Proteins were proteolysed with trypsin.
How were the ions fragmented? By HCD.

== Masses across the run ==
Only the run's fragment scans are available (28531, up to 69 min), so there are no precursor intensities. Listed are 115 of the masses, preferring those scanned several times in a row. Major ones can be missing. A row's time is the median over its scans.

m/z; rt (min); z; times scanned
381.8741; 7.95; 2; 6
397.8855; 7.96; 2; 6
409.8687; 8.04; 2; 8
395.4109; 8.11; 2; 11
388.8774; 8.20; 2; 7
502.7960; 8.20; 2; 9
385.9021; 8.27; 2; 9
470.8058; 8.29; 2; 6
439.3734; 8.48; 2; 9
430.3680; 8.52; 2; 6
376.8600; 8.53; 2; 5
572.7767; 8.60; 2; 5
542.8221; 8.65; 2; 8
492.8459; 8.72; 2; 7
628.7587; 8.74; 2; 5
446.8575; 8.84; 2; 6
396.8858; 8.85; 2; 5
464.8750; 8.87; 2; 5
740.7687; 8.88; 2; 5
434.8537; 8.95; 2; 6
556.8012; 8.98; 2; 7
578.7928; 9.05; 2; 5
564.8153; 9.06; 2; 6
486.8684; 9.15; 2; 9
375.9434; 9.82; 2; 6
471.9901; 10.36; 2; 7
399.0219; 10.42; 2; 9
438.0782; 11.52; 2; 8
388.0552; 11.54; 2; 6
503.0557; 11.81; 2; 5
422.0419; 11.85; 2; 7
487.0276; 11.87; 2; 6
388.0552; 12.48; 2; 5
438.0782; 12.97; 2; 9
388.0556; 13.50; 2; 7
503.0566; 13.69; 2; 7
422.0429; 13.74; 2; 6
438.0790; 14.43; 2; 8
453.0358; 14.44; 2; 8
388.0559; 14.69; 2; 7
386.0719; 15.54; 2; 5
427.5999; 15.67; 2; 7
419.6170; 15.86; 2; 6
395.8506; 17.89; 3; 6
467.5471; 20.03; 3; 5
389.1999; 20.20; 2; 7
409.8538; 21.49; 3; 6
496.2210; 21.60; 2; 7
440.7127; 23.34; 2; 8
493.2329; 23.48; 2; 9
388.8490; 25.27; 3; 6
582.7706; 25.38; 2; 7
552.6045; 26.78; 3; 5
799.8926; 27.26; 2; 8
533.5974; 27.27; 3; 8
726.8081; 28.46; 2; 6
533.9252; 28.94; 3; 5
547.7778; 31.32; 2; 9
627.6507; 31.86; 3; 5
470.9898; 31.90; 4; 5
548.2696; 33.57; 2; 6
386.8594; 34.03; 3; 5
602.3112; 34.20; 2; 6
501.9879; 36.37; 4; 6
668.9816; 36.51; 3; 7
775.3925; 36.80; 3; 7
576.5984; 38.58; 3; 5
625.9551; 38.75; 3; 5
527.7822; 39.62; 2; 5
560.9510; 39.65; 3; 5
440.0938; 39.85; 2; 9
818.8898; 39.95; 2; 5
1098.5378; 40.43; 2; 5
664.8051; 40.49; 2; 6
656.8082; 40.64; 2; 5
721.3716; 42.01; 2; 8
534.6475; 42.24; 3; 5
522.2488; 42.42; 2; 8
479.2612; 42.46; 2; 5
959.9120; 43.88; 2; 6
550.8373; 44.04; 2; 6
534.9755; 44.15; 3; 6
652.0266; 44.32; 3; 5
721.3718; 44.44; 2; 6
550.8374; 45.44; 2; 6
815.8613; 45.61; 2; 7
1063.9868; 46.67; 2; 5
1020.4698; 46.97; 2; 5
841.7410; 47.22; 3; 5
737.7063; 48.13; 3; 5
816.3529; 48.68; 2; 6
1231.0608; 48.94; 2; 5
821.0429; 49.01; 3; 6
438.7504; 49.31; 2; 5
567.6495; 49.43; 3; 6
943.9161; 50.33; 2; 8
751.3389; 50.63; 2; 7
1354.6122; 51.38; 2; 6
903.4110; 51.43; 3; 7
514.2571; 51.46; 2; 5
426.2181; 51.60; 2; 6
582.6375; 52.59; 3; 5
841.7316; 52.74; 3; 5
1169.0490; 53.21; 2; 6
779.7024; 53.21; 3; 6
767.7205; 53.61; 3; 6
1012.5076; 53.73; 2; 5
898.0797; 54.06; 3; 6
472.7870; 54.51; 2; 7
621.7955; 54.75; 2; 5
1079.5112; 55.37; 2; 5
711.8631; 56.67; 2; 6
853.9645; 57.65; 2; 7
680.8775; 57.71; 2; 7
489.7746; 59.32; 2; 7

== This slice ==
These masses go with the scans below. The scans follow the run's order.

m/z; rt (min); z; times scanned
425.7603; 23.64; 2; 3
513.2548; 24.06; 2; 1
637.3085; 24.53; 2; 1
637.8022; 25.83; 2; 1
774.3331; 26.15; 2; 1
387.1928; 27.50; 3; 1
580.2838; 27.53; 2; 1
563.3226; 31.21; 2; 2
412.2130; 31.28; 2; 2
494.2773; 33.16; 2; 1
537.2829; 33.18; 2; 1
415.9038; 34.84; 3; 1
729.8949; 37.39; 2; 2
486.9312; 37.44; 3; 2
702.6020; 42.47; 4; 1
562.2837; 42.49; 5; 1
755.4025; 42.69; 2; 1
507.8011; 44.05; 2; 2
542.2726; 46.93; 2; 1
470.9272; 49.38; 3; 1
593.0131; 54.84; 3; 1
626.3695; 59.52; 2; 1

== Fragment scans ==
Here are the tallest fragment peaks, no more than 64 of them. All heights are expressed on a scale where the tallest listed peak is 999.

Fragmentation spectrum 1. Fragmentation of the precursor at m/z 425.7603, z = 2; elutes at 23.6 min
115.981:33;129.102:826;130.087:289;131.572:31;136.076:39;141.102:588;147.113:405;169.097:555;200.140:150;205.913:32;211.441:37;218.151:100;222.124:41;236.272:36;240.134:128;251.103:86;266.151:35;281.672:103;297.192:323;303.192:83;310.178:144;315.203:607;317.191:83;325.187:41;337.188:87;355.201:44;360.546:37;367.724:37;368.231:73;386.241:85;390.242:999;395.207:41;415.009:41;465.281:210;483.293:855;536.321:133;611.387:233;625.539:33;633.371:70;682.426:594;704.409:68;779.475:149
Peak annotations:
ion	m/z
y1	147.11
y2	218.15
y3	315.20
y4	386.24
y5	483.29
y6	611.39
y7	682.43
y8	779.48
y8(2+)	390.24
b2	169.10
b3	240.13
b4	368.23
b5	465.28
b6	536.32
b7	633.37
b7(2+)	317.19
b8	704.41
y1-18	129.10
y1-17	130.09
y2-18	200.14
y3-18	297.19
b3-18	222.12
a2	141.10
PAP internal	266.15
PAPA internal	337.19
Hits: {"APAKPAPAK": "very strong"}

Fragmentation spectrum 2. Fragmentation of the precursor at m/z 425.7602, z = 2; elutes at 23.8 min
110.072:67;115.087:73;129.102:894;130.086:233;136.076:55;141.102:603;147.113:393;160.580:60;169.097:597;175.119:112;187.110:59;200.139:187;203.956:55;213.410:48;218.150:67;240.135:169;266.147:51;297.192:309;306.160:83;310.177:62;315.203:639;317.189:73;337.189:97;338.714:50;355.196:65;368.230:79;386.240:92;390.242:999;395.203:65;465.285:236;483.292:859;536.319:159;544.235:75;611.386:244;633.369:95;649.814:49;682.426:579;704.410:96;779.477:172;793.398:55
The same precursor as scan 1 and at about the same time. Recurring here: scan 1's y2, y3, y4, y5, y6, y7, y8 and y8(2+).
Peak annotations:
ion	m/z
y1	147.11
y2	218.15
y3	315.20
y4	386.24
y5	483.29
y6	611.39
y7	682.43
y8	779.48
y8(2+)	390.24
b2	169.10
b3	240.14
b4	368.23
b5	465.29
b6	536.32
b7	633.37
b7(2+)	317.19
b8	704.41
y1-18	129.10
y1-17	130.09
y2-18	200.14
y3-18	297.19
a2	141.10
PAPA internal	337.19
Hits: {"APAKPAPAK": "very strong"}

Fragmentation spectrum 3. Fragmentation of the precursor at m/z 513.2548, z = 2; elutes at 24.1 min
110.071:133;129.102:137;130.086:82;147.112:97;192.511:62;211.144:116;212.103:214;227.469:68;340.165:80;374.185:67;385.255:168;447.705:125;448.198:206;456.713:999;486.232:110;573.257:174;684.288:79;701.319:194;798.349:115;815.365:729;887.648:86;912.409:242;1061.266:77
Peak annotations:
ion	m/z
y1	147.11
y4	486.23
y5	573.26
y6	701.32
y7	815.37
y8	912.41
y8(2+)	456.71
b2	211.14
y1-18	129.10
y1-17	130.09
y6-17	684.29
y7-17	798.35
y8-18(2+)	447.71
y8-17(2+)	448.20
PN internal	212.10
immonium H	110.07
Hits: {"LPNQSSHDK": "very strong"}

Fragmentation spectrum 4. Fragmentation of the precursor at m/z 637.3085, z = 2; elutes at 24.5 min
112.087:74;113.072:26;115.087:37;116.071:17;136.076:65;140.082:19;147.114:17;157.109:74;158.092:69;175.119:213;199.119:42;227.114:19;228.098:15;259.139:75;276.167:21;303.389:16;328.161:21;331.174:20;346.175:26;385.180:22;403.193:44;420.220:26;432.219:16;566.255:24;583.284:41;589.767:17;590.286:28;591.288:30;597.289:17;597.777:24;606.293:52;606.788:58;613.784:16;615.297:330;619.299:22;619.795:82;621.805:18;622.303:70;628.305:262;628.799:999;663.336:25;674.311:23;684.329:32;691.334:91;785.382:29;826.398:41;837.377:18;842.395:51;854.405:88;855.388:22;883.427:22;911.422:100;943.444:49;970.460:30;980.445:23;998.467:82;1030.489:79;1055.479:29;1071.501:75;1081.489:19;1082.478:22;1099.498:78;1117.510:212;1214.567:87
Peak annotations:
ion	m/z
y1	175.12
y2	276.17
y4	420.22
y5	583.28
y6	684.33
y7	785.38
y8	842.40
y9	943.44
y10	1030.49
y11	1117.51
b3	331.17
b4	432.22
b6	590.29
b7	691.33
b7(2+)	346.18
b8	854.41
b9	911.42
b10	998.47
b11	1099.50
y1-18	157.11
y1-17	158.09
y2-17	259.14
y4-17	403.19
y5-17	566.26
b2-17	227.11
b7-17	674.31
b8-17	837.38
b10-18	980.45
b11-18	1081.49
b11-17	1082.48
a9	883.43
a10	970.46
a11	1071.50
parent-18(2+)	628.31
parent-17(2+)	628.80
immonium R-17	112.09
immonium Y	136.08
Hits: {"RSSTGTTYGSTR": "very strong"}

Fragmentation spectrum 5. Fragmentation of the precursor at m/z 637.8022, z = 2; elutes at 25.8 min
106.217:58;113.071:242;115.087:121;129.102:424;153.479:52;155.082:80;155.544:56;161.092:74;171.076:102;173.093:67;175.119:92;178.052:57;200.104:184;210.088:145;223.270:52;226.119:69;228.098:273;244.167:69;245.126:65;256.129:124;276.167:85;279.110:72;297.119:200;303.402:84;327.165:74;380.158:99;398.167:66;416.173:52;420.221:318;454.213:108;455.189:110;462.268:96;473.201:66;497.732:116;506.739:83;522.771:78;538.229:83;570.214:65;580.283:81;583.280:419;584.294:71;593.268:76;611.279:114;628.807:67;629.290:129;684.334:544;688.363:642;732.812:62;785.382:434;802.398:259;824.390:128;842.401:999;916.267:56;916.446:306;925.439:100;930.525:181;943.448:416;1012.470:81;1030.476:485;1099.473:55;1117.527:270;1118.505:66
Peak annotations:
ion	m/z
y1	175.12
y2	276.17
y4	462.27
y6	688.36
y7	802.40
y8	916.45
y9(2+)	522.77
y10(2+)	580.28
b4	473.20
y7-17	785.38
b4-18	455.19
b5-17	570.21
b7-18(2+)	398.17
parent-18(2+)	628.81
parent-17(2+)	629.29
Hits: {"DDKNNPESVTR": "very strong"}

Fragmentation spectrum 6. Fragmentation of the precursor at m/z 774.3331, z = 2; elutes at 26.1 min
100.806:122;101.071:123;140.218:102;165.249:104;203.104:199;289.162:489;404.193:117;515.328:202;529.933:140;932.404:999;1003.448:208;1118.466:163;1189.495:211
Peak annotations:
ion	m/z
y2	289.16
y3	404.19
y9	932.40
y10	1003.45
y11	1118.47
y12	1189.50
a2	203.10
immonium Q	101.07
Hits: {"TEQADAPATSGDN(deam)NR": "strong"}

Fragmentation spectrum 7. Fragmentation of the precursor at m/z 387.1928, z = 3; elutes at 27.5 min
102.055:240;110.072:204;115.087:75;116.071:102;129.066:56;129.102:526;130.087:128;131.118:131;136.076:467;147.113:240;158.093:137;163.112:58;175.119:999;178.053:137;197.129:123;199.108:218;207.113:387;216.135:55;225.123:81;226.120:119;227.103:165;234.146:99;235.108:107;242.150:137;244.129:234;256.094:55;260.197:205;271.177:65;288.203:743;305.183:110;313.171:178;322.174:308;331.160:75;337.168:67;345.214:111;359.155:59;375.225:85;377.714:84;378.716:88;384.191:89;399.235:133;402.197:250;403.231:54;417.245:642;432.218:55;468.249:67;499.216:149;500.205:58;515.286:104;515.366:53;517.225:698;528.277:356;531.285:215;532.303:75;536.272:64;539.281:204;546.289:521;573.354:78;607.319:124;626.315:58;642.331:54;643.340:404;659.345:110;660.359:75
Peak annotations:
ion	m/z
y1	175.12
y2	288.20
y3	417.25
y4	546.29
y5	643.34
y5(2+)	322.17
b2	244.13
b3	331.16
b4	402.20
b5	517.23
y1-17	158.09
y2-17	271.18
y3-18	399.24
y4-18	528.28
y5-17	626.32
y5-18(2+)	313.17
b2-18	226.12
b2-17	227.10
b4-18	384.19
b5-18	499.22
a2	216.14
immonium E	102.06
Hits: {"KDSADPEEIR": "very strong"}

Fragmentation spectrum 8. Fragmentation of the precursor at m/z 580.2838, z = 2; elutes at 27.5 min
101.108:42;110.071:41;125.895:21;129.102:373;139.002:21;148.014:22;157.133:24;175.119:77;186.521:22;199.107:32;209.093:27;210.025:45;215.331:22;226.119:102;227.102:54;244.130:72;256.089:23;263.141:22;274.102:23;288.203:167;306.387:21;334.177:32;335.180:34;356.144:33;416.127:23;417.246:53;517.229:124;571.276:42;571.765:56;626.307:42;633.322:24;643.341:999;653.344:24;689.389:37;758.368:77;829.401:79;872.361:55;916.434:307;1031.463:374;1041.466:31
The same neutral mass as scan 7, at another charge and at about the same time. Recurring here: that scan's b2, b5, y1, y2, y3 and y5.
Peak annotations:
ion	m/z
y1	175.12
y2	288.20
y3	417.25
y5	643.34
y6	758.37
y7	829.40
y8	916.43
y9	1031.46
b2	244.13
b5	517.23
b8	872.36
y5-17	626.31
b2-18	226.12
b2-17	227.10
a1	101.11
parent-18(2+)	571.28
parent-17(2+)	571.77
DSA internal	274.10
PEE internal	356.14
Hits: {"KDSADPEEIR": "very strong"}

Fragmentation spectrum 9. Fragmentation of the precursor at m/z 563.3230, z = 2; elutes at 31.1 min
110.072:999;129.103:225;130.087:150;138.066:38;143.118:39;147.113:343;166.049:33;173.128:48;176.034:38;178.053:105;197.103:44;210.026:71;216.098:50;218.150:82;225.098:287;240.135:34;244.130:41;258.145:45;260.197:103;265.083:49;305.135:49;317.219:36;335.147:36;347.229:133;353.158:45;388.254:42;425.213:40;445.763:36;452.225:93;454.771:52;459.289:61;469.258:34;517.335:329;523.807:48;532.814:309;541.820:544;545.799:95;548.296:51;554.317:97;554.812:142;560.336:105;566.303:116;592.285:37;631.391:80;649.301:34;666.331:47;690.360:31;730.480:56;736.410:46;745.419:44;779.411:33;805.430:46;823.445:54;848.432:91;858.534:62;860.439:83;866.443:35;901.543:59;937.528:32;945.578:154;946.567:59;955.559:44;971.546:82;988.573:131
Peak annotations:
ion	m/z
y1	147.11
y2	260.20
y3	347.23
y5	517.34
y8	901.54
y9	988.57
b2	225.10
b3	353.16
b4	452.23
b6	666.33
b7	779.41
b8	866.44
y1-18	129.10
y1-17	130.09
y9-17	971.55
b3-18	335.15
b5-17	592.29
b6-17	649.30
b8-18	848.43
b8-17(2+)	425.21
a2	197.10
parent-18(2+)	554.32
parent-17(2+)	554.81
SQ internal	216.10
GIS-18 internal	240.14
GIS internal	258.15
immonium H	110.07
Hits: {"HSQVR(cit)GISIK": "strong"}

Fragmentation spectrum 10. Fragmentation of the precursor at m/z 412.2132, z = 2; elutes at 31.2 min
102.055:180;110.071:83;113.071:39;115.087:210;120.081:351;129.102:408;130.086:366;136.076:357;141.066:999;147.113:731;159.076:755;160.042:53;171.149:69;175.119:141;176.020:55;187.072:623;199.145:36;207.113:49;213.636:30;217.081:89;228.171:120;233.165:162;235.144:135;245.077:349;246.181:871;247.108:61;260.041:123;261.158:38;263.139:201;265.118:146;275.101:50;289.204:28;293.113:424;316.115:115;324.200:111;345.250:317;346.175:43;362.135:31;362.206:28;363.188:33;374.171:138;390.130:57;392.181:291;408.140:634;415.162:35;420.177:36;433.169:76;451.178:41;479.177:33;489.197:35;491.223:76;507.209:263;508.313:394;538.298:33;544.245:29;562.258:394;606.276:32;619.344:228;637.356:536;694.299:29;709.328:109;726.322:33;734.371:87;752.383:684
Peak annotations:
ion	m/z
y1	147.11
y2	246.18
y3	345.25
y4	508.31
y5	637.36
y6	752.38
b2	187.07
b3	316.12
b4	479.18
y1-18	129.10
y1-17	130.09
y2-18	228.17
y5-18	619.34
y6-18	734.37
a2	159.08
VV-28 internal	171.15
VV internal	199.15
DE-28 internal	217.08
YV-28 internal	235.14
DE internal	245.08
YV internal	263.14
EY-28 internal	265.12
EY-18 internal	275.10
EY internal	293.11
YVV internal	362.21
EYV-18 internal	374.17
DEY-18 internal	390.13
EYV internal	392.18
DEY internal	408.14
DEYV internal	507.21
immonium E	102.06
immonium Y	136.08
Hits: {"ADEYVVK": "very strong"}

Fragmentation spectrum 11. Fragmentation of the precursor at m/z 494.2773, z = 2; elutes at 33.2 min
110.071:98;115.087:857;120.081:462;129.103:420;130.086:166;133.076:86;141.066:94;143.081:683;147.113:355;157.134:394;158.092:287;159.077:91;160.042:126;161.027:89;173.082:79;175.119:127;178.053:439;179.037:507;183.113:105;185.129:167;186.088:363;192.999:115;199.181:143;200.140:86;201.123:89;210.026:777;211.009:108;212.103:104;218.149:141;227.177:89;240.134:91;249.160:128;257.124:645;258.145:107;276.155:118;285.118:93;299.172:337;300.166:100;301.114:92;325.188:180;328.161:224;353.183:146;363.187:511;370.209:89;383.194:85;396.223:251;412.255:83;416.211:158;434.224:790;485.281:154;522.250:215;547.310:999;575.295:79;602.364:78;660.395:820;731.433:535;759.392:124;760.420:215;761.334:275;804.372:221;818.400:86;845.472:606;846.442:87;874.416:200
Peak annotations:
ion	m/z
y1	147.11
y2	276.16
y3	363.19
y4	434.22
y5	547.31
y6	660.40
y7	731.43
y8	845.47
b2	143.08
b3	257.12
b4	328.16
y1-18	129.10
y1-17	130.09
y2-18	258.15
y4-18	416.21
a2	115.09
a4	300.17
AS-18 internal	141.07
AL-28 internal	157.13
AN-28 internal	158.09
AS internal	159.08
AL internal	185.13
AN internal	186.09
LI-28 internal	199.18
LI internal	227.18
NAL internal	299.17
ANAL internal	370.21
NALI internal	412.26
Hits: {"AANALIASEK": "very strong"}

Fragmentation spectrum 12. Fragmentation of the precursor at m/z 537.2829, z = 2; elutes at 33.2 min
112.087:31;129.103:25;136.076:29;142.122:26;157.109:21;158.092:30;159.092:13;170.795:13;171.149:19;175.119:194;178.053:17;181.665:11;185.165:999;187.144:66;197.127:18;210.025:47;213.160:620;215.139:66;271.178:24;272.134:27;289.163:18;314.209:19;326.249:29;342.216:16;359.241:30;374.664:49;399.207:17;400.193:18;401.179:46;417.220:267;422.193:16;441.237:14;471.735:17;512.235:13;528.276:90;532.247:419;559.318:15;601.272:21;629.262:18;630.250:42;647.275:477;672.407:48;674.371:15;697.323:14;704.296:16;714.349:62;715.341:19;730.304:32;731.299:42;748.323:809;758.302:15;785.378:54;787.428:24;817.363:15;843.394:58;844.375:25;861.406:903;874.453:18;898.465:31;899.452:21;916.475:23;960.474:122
Peak annotations: none
Hits: no peptide assigned

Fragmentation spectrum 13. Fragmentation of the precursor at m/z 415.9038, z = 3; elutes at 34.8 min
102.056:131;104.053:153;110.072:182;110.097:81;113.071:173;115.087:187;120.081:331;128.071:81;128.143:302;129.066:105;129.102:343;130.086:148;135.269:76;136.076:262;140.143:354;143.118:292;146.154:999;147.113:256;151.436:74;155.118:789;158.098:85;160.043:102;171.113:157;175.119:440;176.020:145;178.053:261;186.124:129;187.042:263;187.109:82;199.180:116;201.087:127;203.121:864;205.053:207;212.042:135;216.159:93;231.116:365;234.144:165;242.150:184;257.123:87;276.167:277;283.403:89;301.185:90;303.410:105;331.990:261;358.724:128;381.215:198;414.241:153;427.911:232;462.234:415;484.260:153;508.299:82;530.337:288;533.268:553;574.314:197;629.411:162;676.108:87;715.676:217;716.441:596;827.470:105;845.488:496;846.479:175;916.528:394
Peak annotations:
ion	m/z
y1	175.12
y4	530.34
y5	629.41
y6	716.44
y6(2+)	358.72
y7	845.49
y8	916.53
y9(2+)	508.30
b2	231.12
y7-18	827.47
y7-18(2+)	414.24
a2	203.12
immonium E	102.06
immonium M	104.05
Hits: {"VMVAESVNIKR": "very strong"}

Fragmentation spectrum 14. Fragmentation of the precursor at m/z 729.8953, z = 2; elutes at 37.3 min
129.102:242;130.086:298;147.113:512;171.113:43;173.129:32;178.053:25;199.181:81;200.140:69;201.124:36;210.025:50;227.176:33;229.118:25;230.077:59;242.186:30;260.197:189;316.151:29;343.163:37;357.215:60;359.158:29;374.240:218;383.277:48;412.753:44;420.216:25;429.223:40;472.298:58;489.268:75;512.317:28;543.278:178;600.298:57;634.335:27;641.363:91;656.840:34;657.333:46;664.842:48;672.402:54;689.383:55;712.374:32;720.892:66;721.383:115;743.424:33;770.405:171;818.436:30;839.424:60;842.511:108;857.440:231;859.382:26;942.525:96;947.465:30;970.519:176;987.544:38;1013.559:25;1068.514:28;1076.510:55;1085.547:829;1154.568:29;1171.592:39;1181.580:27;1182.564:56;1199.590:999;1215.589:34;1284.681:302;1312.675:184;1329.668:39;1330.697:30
Peak annotations:
ion	m/z
y1	147.11
y2	260.20
y3	374.24
y4	489.27
y6	689.38
y8	947.47
y9	1076.51
b2	227.18
b3	383.28
b4	512.32
b5	641.36
b6	770.41
b7	857.44
b7(2+)	429.22
b8	970.52
b9	1085.55
b9(2+)	543.28
b10	1199.59
b10(2+)	600.30
b11	1312.68
b11(2+)	656.84
y1-18	129.10
y1-17	130.09
y2-18	242.19
y3-17	357.22
y10-17	1215.59
y11-17(2+)	664.84
b7-18	839.42
b7-18(2+)	420.22
b9-17	1068.51
b10-18	1181.58
b10-17	1182.56
a2	199.18
a8	942.53
a10	1171.59
a11	1284.68
parent-18(2+)	720.89
parent-17(2+)	721.38
SL-28 internal	173.13
SL internal	201.12
LD internal	229.12
DN internal	230.08
SLD internal	316.15
LDN internal	343.16
Hits: {"LLREEESLDNIK": "very strong"}

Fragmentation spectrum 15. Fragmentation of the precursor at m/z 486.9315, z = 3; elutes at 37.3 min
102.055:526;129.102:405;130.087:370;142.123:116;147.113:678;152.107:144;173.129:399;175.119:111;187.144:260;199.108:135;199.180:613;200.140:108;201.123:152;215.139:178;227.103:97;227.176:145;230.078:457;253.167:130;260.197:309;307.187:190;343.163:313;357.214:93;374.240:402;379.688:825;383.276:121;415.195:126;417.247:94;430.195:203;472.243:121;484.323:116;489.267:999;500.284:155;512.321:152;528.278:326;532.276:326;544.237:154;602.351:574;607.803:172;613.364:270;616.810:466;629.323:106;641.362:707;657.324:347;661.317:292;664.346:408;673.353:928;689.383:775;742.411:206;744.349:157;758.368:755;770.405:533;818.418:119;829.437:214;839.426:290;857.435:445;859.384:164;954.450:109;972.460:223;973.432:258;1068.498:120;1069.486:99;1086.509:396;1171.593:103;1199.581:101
The same neutral mass as scan 14, in a different charge state and at about the same time. Shared peaks include that scan's b6, b7, b10, y1, y2, y3, y4 and y6.
Peak annotations:
ion	m/z
y1	147.11
y2	260.20
y3	374.24
y4	489.27
y5	602.35
y6	689.38
y7	818.42
y10(2+)	616.81
y11(2+)	673.35
b2	227.18
b3	383.28
b4	512.32
b5	641.36
b6	770.41
b7	857.44
b10	1199.58
y1-18	129.10
y1-17	130.09
y3-17	357.21
y4-17	472.24
y10-18(2+)	607.80
y11-18(2+)	664.35
b7-18	839.43
a2	199.18
a4	484.32
a5	613.36
a6	742.41
a7	829.44
a10	1171.59
SL-28 internal	173.13
SL internal	201.12
DN internal	230.08
LDN internal	343.16
REE internal	415.20
SLDN internal	430.20
LREE internal	528.28
REEE internal	544.24
immonium E	102.06
Hits: {"LLREEESLDNIK": "very strong"}
Probable second peptide in the scan: LTPEDIER, charge 2, m/z 486.75; its peaks: y1 175.12, b2 215.14, y3 417.25, y4 532.28, y5 661.32, y6 758.37

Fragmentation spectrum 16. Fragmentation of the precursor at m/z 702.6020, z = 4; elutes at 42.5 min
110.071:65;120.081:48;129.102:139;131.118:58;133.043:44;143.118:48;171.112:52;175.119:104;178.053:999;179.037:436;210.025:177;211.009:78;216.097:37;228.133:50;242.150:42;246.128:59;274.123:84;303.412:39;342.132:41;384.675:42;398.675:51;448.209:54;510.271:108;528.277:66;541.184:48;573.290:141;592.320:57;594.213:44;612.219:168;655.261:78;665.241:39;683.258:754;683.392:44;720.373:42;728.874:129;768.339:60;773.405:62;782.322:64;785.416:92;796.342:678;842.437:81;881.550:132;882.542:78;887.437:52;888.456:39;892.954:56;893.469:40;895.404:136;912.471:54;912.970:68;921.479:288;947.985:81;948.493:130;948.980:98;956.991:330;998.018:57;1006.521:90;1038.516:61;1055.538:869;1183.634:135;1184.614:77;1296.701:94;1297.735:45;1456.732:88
Peak annotations:
ion	m/z
y1	175.12
y4	573.29
y6	773.41
y7	887.44
y9	1055.54
y9(2+)	528.28
y10	1183.63
y10(2+)	592.32
y11	1296.70
y12	1456.73
y12(2+)	728.87
y13(2+)	785.42
y14(2+)	842.44
y15(2+)	892.95
y16(2+)	921.48
y17(2+)	956.99
y18(2+)	1006.52
b5	541.18
b6	612.22
b7	683.26
b7(2+)	342.13
b8	796.34
b8(2+)	398.68
b9	895.40
b9(2+)	448.21
y9-17	1038.52
y12-17(2+)	720.37
y16-18(2+)	912.47
y16-17(2+)	912.97
y17-18(2+)	947.99
y17-17(2+)	948.49
y18-17(2+)	998.02
b6-18	594.21
b7-18	665.24
a7	655.26
VA-28 internal	143.12
VA internal	171.11
TN internal	216.10
NL internal	228.13
LC(cam)-28 internal	246.13
LC(cam) internal	274.12
immonium H	110.07
immonium F	120.08
immonium C(cam)	133.04
Hits: {"AGHC(cam)DAAIVAGTNLC(cam)LKPANSLNFHR": "very strong"}

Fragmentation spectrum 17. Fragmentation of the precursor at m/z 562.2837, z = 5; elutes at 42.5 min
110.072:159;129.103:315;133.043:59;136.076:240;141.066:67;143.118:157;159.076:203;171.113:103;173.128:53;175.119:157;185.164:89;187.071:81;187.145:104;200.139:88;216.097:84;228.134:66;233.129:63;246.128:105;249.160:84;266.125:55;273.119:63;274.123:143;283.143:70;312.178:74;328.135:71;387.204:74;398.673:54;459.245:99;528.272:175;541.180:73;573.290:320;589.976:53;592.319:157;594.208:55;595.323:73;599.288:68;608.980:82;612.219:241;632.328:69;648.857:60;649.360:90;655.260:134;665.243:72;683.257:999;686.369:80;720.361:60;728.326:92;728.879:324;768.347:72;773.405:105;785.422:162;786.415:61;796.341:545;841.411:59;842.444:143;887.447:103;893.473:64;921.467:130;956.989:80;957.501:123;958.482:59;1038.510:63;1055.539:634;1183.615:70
The same neutral mass as scan 16, in a different charge state and at about the same time. Shared peaks include scan 16's y9(2+), y10, y10(2+), y12(2+), y13(2+), y14(2+), y16(2+) and y17(2+).
Peak annotations:
ion	m/z
y1	175.12
y2	312.18
y3	459.25
y4	573.29
y5	686.37
y6	773.41
y6(2+)	387.20
y7	887.45
y8	958.48
y9	1055.54
y9(2+)	528.27
y10	1183.62
y10(2+)	592.32
y11(2+)	648.86
y12(2+)	728.88
y13(2+)	785.42
y14(2+)	842.44
y16(2+)	921.47
y17(2+)	956.99
b3	266.13
b5	541.18
b6	612.22
b7	683.26
b8	796.34
b8(2+)	398.67
y9-17	1038.51
y12-17(2+)	720.36
b6-18	594.21
b7-18	665.24
a7	655.26
a8	768.35
GT-18 internal	141.07
VA-28 internal	143.12
GT internal	159.08
VA internal	171.11
DA internal	187.07
NL-28 internal	200.14
TN internal	216.10
NL internal	228.13
LC(cam)-28 internal	246.13
GTN internal	273.12
LC(cam) internal	274.12
immonium H	110.07
immonium C(cam)	133.04
y11(2+) isotope	649.36
Hits: {"AGHC(cam)DAAIVAGTNLC(cam)LKPANSLNFHR": "very strong"}

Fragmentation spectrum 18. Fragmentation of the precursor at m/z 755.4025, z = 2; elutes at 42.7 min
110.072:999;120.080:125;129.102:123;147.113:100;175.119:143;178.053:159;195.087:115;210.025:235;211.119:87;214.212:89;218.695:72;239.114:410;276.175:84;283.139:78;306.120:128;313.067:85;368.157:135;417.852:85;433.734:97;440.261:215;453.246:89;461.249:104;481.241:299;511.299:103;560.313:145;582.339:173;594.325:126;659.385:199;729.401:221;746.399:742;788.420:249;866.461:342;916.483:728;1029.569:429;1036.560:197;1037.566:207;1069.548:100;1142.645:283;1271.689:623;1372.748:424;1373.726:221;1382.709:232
Peak annotations:
ion	m/z
y1	175.12
y4	461.25
y5	560.31
y6	659.39
y7	788.42
y8	916.48
y9	1029.57
y10	1142.65
y11	1271.69
y12	1372.75
b2	239.11
b3	368.16
b4	481.24
b5	594.33
a2	211.12
a4	453.25
parent-18(2+)	746.40
immonium H	110.07
Hits: {"HTELIQEVVSQAR": "very strong"}

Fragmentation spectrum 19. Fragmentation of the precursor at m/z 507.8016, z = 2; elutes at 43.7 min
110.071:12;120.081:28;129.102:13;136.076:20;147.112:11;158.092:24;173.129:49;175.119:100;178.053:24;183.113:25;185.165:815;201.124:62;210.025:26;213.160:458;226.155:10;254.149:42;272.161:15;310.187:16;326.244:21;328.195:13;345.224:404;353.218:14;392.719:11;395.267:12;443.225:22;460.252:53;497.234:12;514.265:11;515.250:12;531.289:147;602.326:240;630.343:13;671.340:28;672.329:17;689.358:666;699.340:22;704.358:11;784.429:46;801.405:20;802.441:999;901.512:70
Peak annotations:
ion	m/z
y1	175.12
y3	345.22
y4	460.25
y5	531.29
y6	602.33
y7	689.36
y8	802.44
y9	901.51
b2	213.16
b3	326.24
y1-17	158.09
y3-17	328.20
y4-17	443.23
y5-17	514.27
y7-17	672.33
y8-18	784.43
y8-18(2+)	392.72
b4-18	395.27
a2	185.17
LS-28 internal	173.13
LS-18 internal	183.11
LS internal	201.12
LSA-18 internal	254.15
LSA internal	272.16
Hits: {"LVLSAADGLR": "very strong"}

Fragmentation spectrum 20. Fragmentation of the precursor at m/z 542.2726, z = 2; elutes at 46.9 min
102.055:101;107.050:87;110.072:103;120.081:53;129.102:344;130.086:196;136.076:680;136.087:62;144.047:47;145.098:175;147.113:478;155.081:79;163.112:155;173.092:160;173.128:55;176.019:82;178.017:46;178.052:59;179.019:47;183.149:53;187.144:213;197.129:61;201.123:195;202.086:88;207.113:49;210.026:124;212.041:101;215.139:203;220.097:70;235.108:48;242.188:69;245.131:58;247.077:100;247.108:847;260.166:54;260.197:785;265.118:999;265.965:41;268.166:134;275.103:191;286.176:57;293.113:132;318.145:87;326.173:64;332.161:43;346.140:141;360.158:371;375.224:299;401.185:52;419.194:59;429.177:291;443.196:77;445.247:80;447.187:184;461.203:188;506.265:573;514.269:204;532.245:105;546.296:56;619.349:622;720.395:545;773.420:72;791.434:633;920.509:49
Peak annotations:
ion	m/z
y1	147.11
y2	260.20
y3	375.22
y4	506.27
y5	619.35
y6	720.40
y7	791.43
b2	293.11
y1-18	129.10
y1-17	130.09
y2-18	242.19
y7-18	773.42
b2-18	275.10
b3-18	346.14
b4-18	447.19
a1	102.06
a2	265.12
AT-28 internal	145.10
AT-18 internal	155.08
AT internal	173.09
TL-28 internal	187.14
TL-18 internal	197.13
YA-28 internal	207.11
TL internal	215.14
YA internal	235.11
LM internal	245.13
MD internal	247.08
ATL-18 internal	268.17
ATL internal	286.18
LMD internal	360.16
immonium Y	136.08
Hits: {"EYATLMDIK": "very strong"}

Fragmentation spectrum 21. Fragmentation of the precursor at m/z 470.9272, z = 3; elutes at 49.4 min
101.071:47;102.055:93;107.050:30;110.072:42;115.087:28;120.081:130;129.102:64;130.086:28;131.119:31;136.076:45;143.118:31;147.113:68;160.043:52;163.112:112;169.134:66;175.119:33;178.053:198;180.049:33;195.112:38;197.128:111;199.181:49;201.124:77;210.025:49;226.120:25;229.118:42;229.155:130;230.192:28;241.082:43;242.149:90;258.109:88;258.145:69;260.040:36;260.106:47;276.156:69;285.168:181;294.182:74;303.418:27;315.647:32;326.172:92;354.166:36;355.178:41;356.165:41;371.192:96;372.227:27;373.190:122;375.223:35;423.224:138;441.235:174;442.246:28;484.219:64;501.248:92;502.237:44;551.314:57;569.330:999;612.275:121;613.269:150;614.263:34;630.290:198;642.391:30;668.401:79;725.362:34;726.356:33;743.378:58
Peak annotations:
ion	m/z
y1	147.11
y2	276.16
y3	375.22
y5	569.33
y5(2+)	285.17
y6	668.40
b2	260.11
b3	373.19
b4	501.25
b5	630.29
b6	743.38
y1-18	129.10
y1-17	130.09
y2-18	258.15
y5-18	551.31
b3-18	355.18
b3-17	356.17
b4-17	484.22
b5-18	612.28
b5-17	613.27
b6-18	725.36
b6-17	726.36
a1	101.07
VP-28 internal	169.13
PP internal	195.11
VP internal	197.13
VE-28 internal	201.12
VE internal	229.12
LQ internal	242.15
QE internal	258.11
VPP internal	294.18
PVE internal	326.17
LQE internal	371.19
PPVE internal	423.22
immonium E	102.06
Hits: {"QMLQELVPPVEK": "very strong"}

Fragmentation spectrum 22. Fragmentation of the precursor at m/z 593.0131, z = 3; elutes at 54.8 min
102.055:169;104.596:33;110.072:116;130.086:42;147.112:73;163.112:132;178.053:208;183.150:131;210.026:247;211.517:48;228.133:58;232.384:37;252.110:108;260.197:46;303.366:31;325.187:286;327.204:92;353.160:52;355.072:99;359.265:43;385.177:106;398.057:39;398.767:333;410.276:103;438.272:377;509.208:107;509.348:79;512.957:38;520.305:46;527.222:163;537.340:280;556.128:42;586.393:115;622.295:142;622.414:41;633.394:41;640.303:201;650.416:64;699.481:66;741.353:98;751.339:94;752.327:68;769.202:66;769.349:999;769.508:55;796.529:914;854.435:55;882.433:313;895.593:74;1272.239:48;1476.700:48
Peak annotations:
ion	m/z
y1	147.11
y2	260.20
y3	359.27
y5	586.39
y6	699.48
y7	796.53
y7(2+)	398.77
y8	895.59
b2	252.11
b3	353.16
b5	527.22
b6	640.30
b7	769.35
b7(2+)	385.18
b8	882.43
y1-17	130.09
b5-18	509.21
b6-18	622.30
b7-18	751.34
b7-17	752.33
a7	741.35
a8	854.44
IN internal	228.13
PIN internal	325.19
NLV internal	327.20
PINL internal	438.27
PINLV internal	537.34
immonium E	102.06
immonium H	110.07
Hits: {"HNTSSIEIVPINLVLK": "very strong"}

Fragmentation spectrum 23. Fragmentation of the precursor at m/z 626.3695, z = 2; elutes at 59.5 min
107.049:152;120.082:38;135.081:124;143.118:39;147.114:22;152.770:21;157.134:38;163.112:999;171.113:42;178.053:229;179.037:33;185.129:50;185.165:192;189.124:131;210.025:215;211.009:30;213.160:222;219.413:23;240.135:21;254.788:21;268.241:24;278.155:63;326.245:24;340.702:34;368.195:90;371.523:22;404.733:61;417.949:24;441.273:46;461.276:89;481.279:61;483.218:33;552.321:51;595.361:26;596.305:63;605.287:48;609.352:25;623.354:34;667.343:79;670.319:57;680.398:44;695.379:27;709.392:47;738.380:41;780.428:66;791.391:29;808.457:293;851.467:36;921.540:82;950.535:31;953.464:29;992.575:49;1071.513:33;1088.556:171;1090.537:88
Peak annotations:
ion	m/z
y2	189.12
b2	213.16
b3	326.25
b4	441.27
b7	680.40
b8	808.46
b9	921.54
b10	992.58
y2-18	171.11
a2	185.17
PAA internal	240.14
PAAQ internal	368.20
PAAQL internal	481.28
Hits: {"VLIDPAAQLAAVA": "very strong"}

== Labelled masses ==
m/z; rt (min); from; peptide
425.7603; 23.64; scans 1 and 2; APAKPAPAK
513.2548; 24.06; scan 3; LPNQSSHDK
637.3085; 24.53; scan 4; RSSTGTTYGSTR
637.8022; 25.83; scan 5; DDKNNPESVTR
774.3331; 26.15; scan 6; TEQADAPATSGDN(deam)NR
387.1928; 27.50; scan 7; KDSADPEEIR
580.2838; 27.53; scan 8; KDSADPEEIR
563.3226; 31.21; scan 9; HSQVR(cit)GISIK
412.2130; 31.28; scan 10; ADEYVVK
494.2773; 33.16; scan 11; AANALIASEK
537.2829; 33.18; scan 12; unlabelled
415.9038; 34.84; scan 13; VMVAESVNIKR
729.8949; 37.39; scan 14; LLREEESLDNIK
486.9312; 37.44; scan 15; LLREEESLDNIK
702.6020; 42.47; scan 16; AGHC(cam)DAAIVAGTNLC(cam)LKPANSLNFHR
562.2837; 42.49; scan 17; AGHC(cam)DAAIVAGTNLC(cam)LKPANSLNFHR
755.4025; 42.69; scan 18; HTELIQEVVSQAR
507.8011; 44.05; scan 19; LVLSAADGLR
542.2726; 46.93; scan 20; EYATLMDIK
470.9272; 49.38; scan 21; QMLQELVPPVEK
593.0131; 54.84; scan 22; HNTSSIEIVPINLVLK
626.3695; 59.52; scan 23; VLIDPAAQLAAVA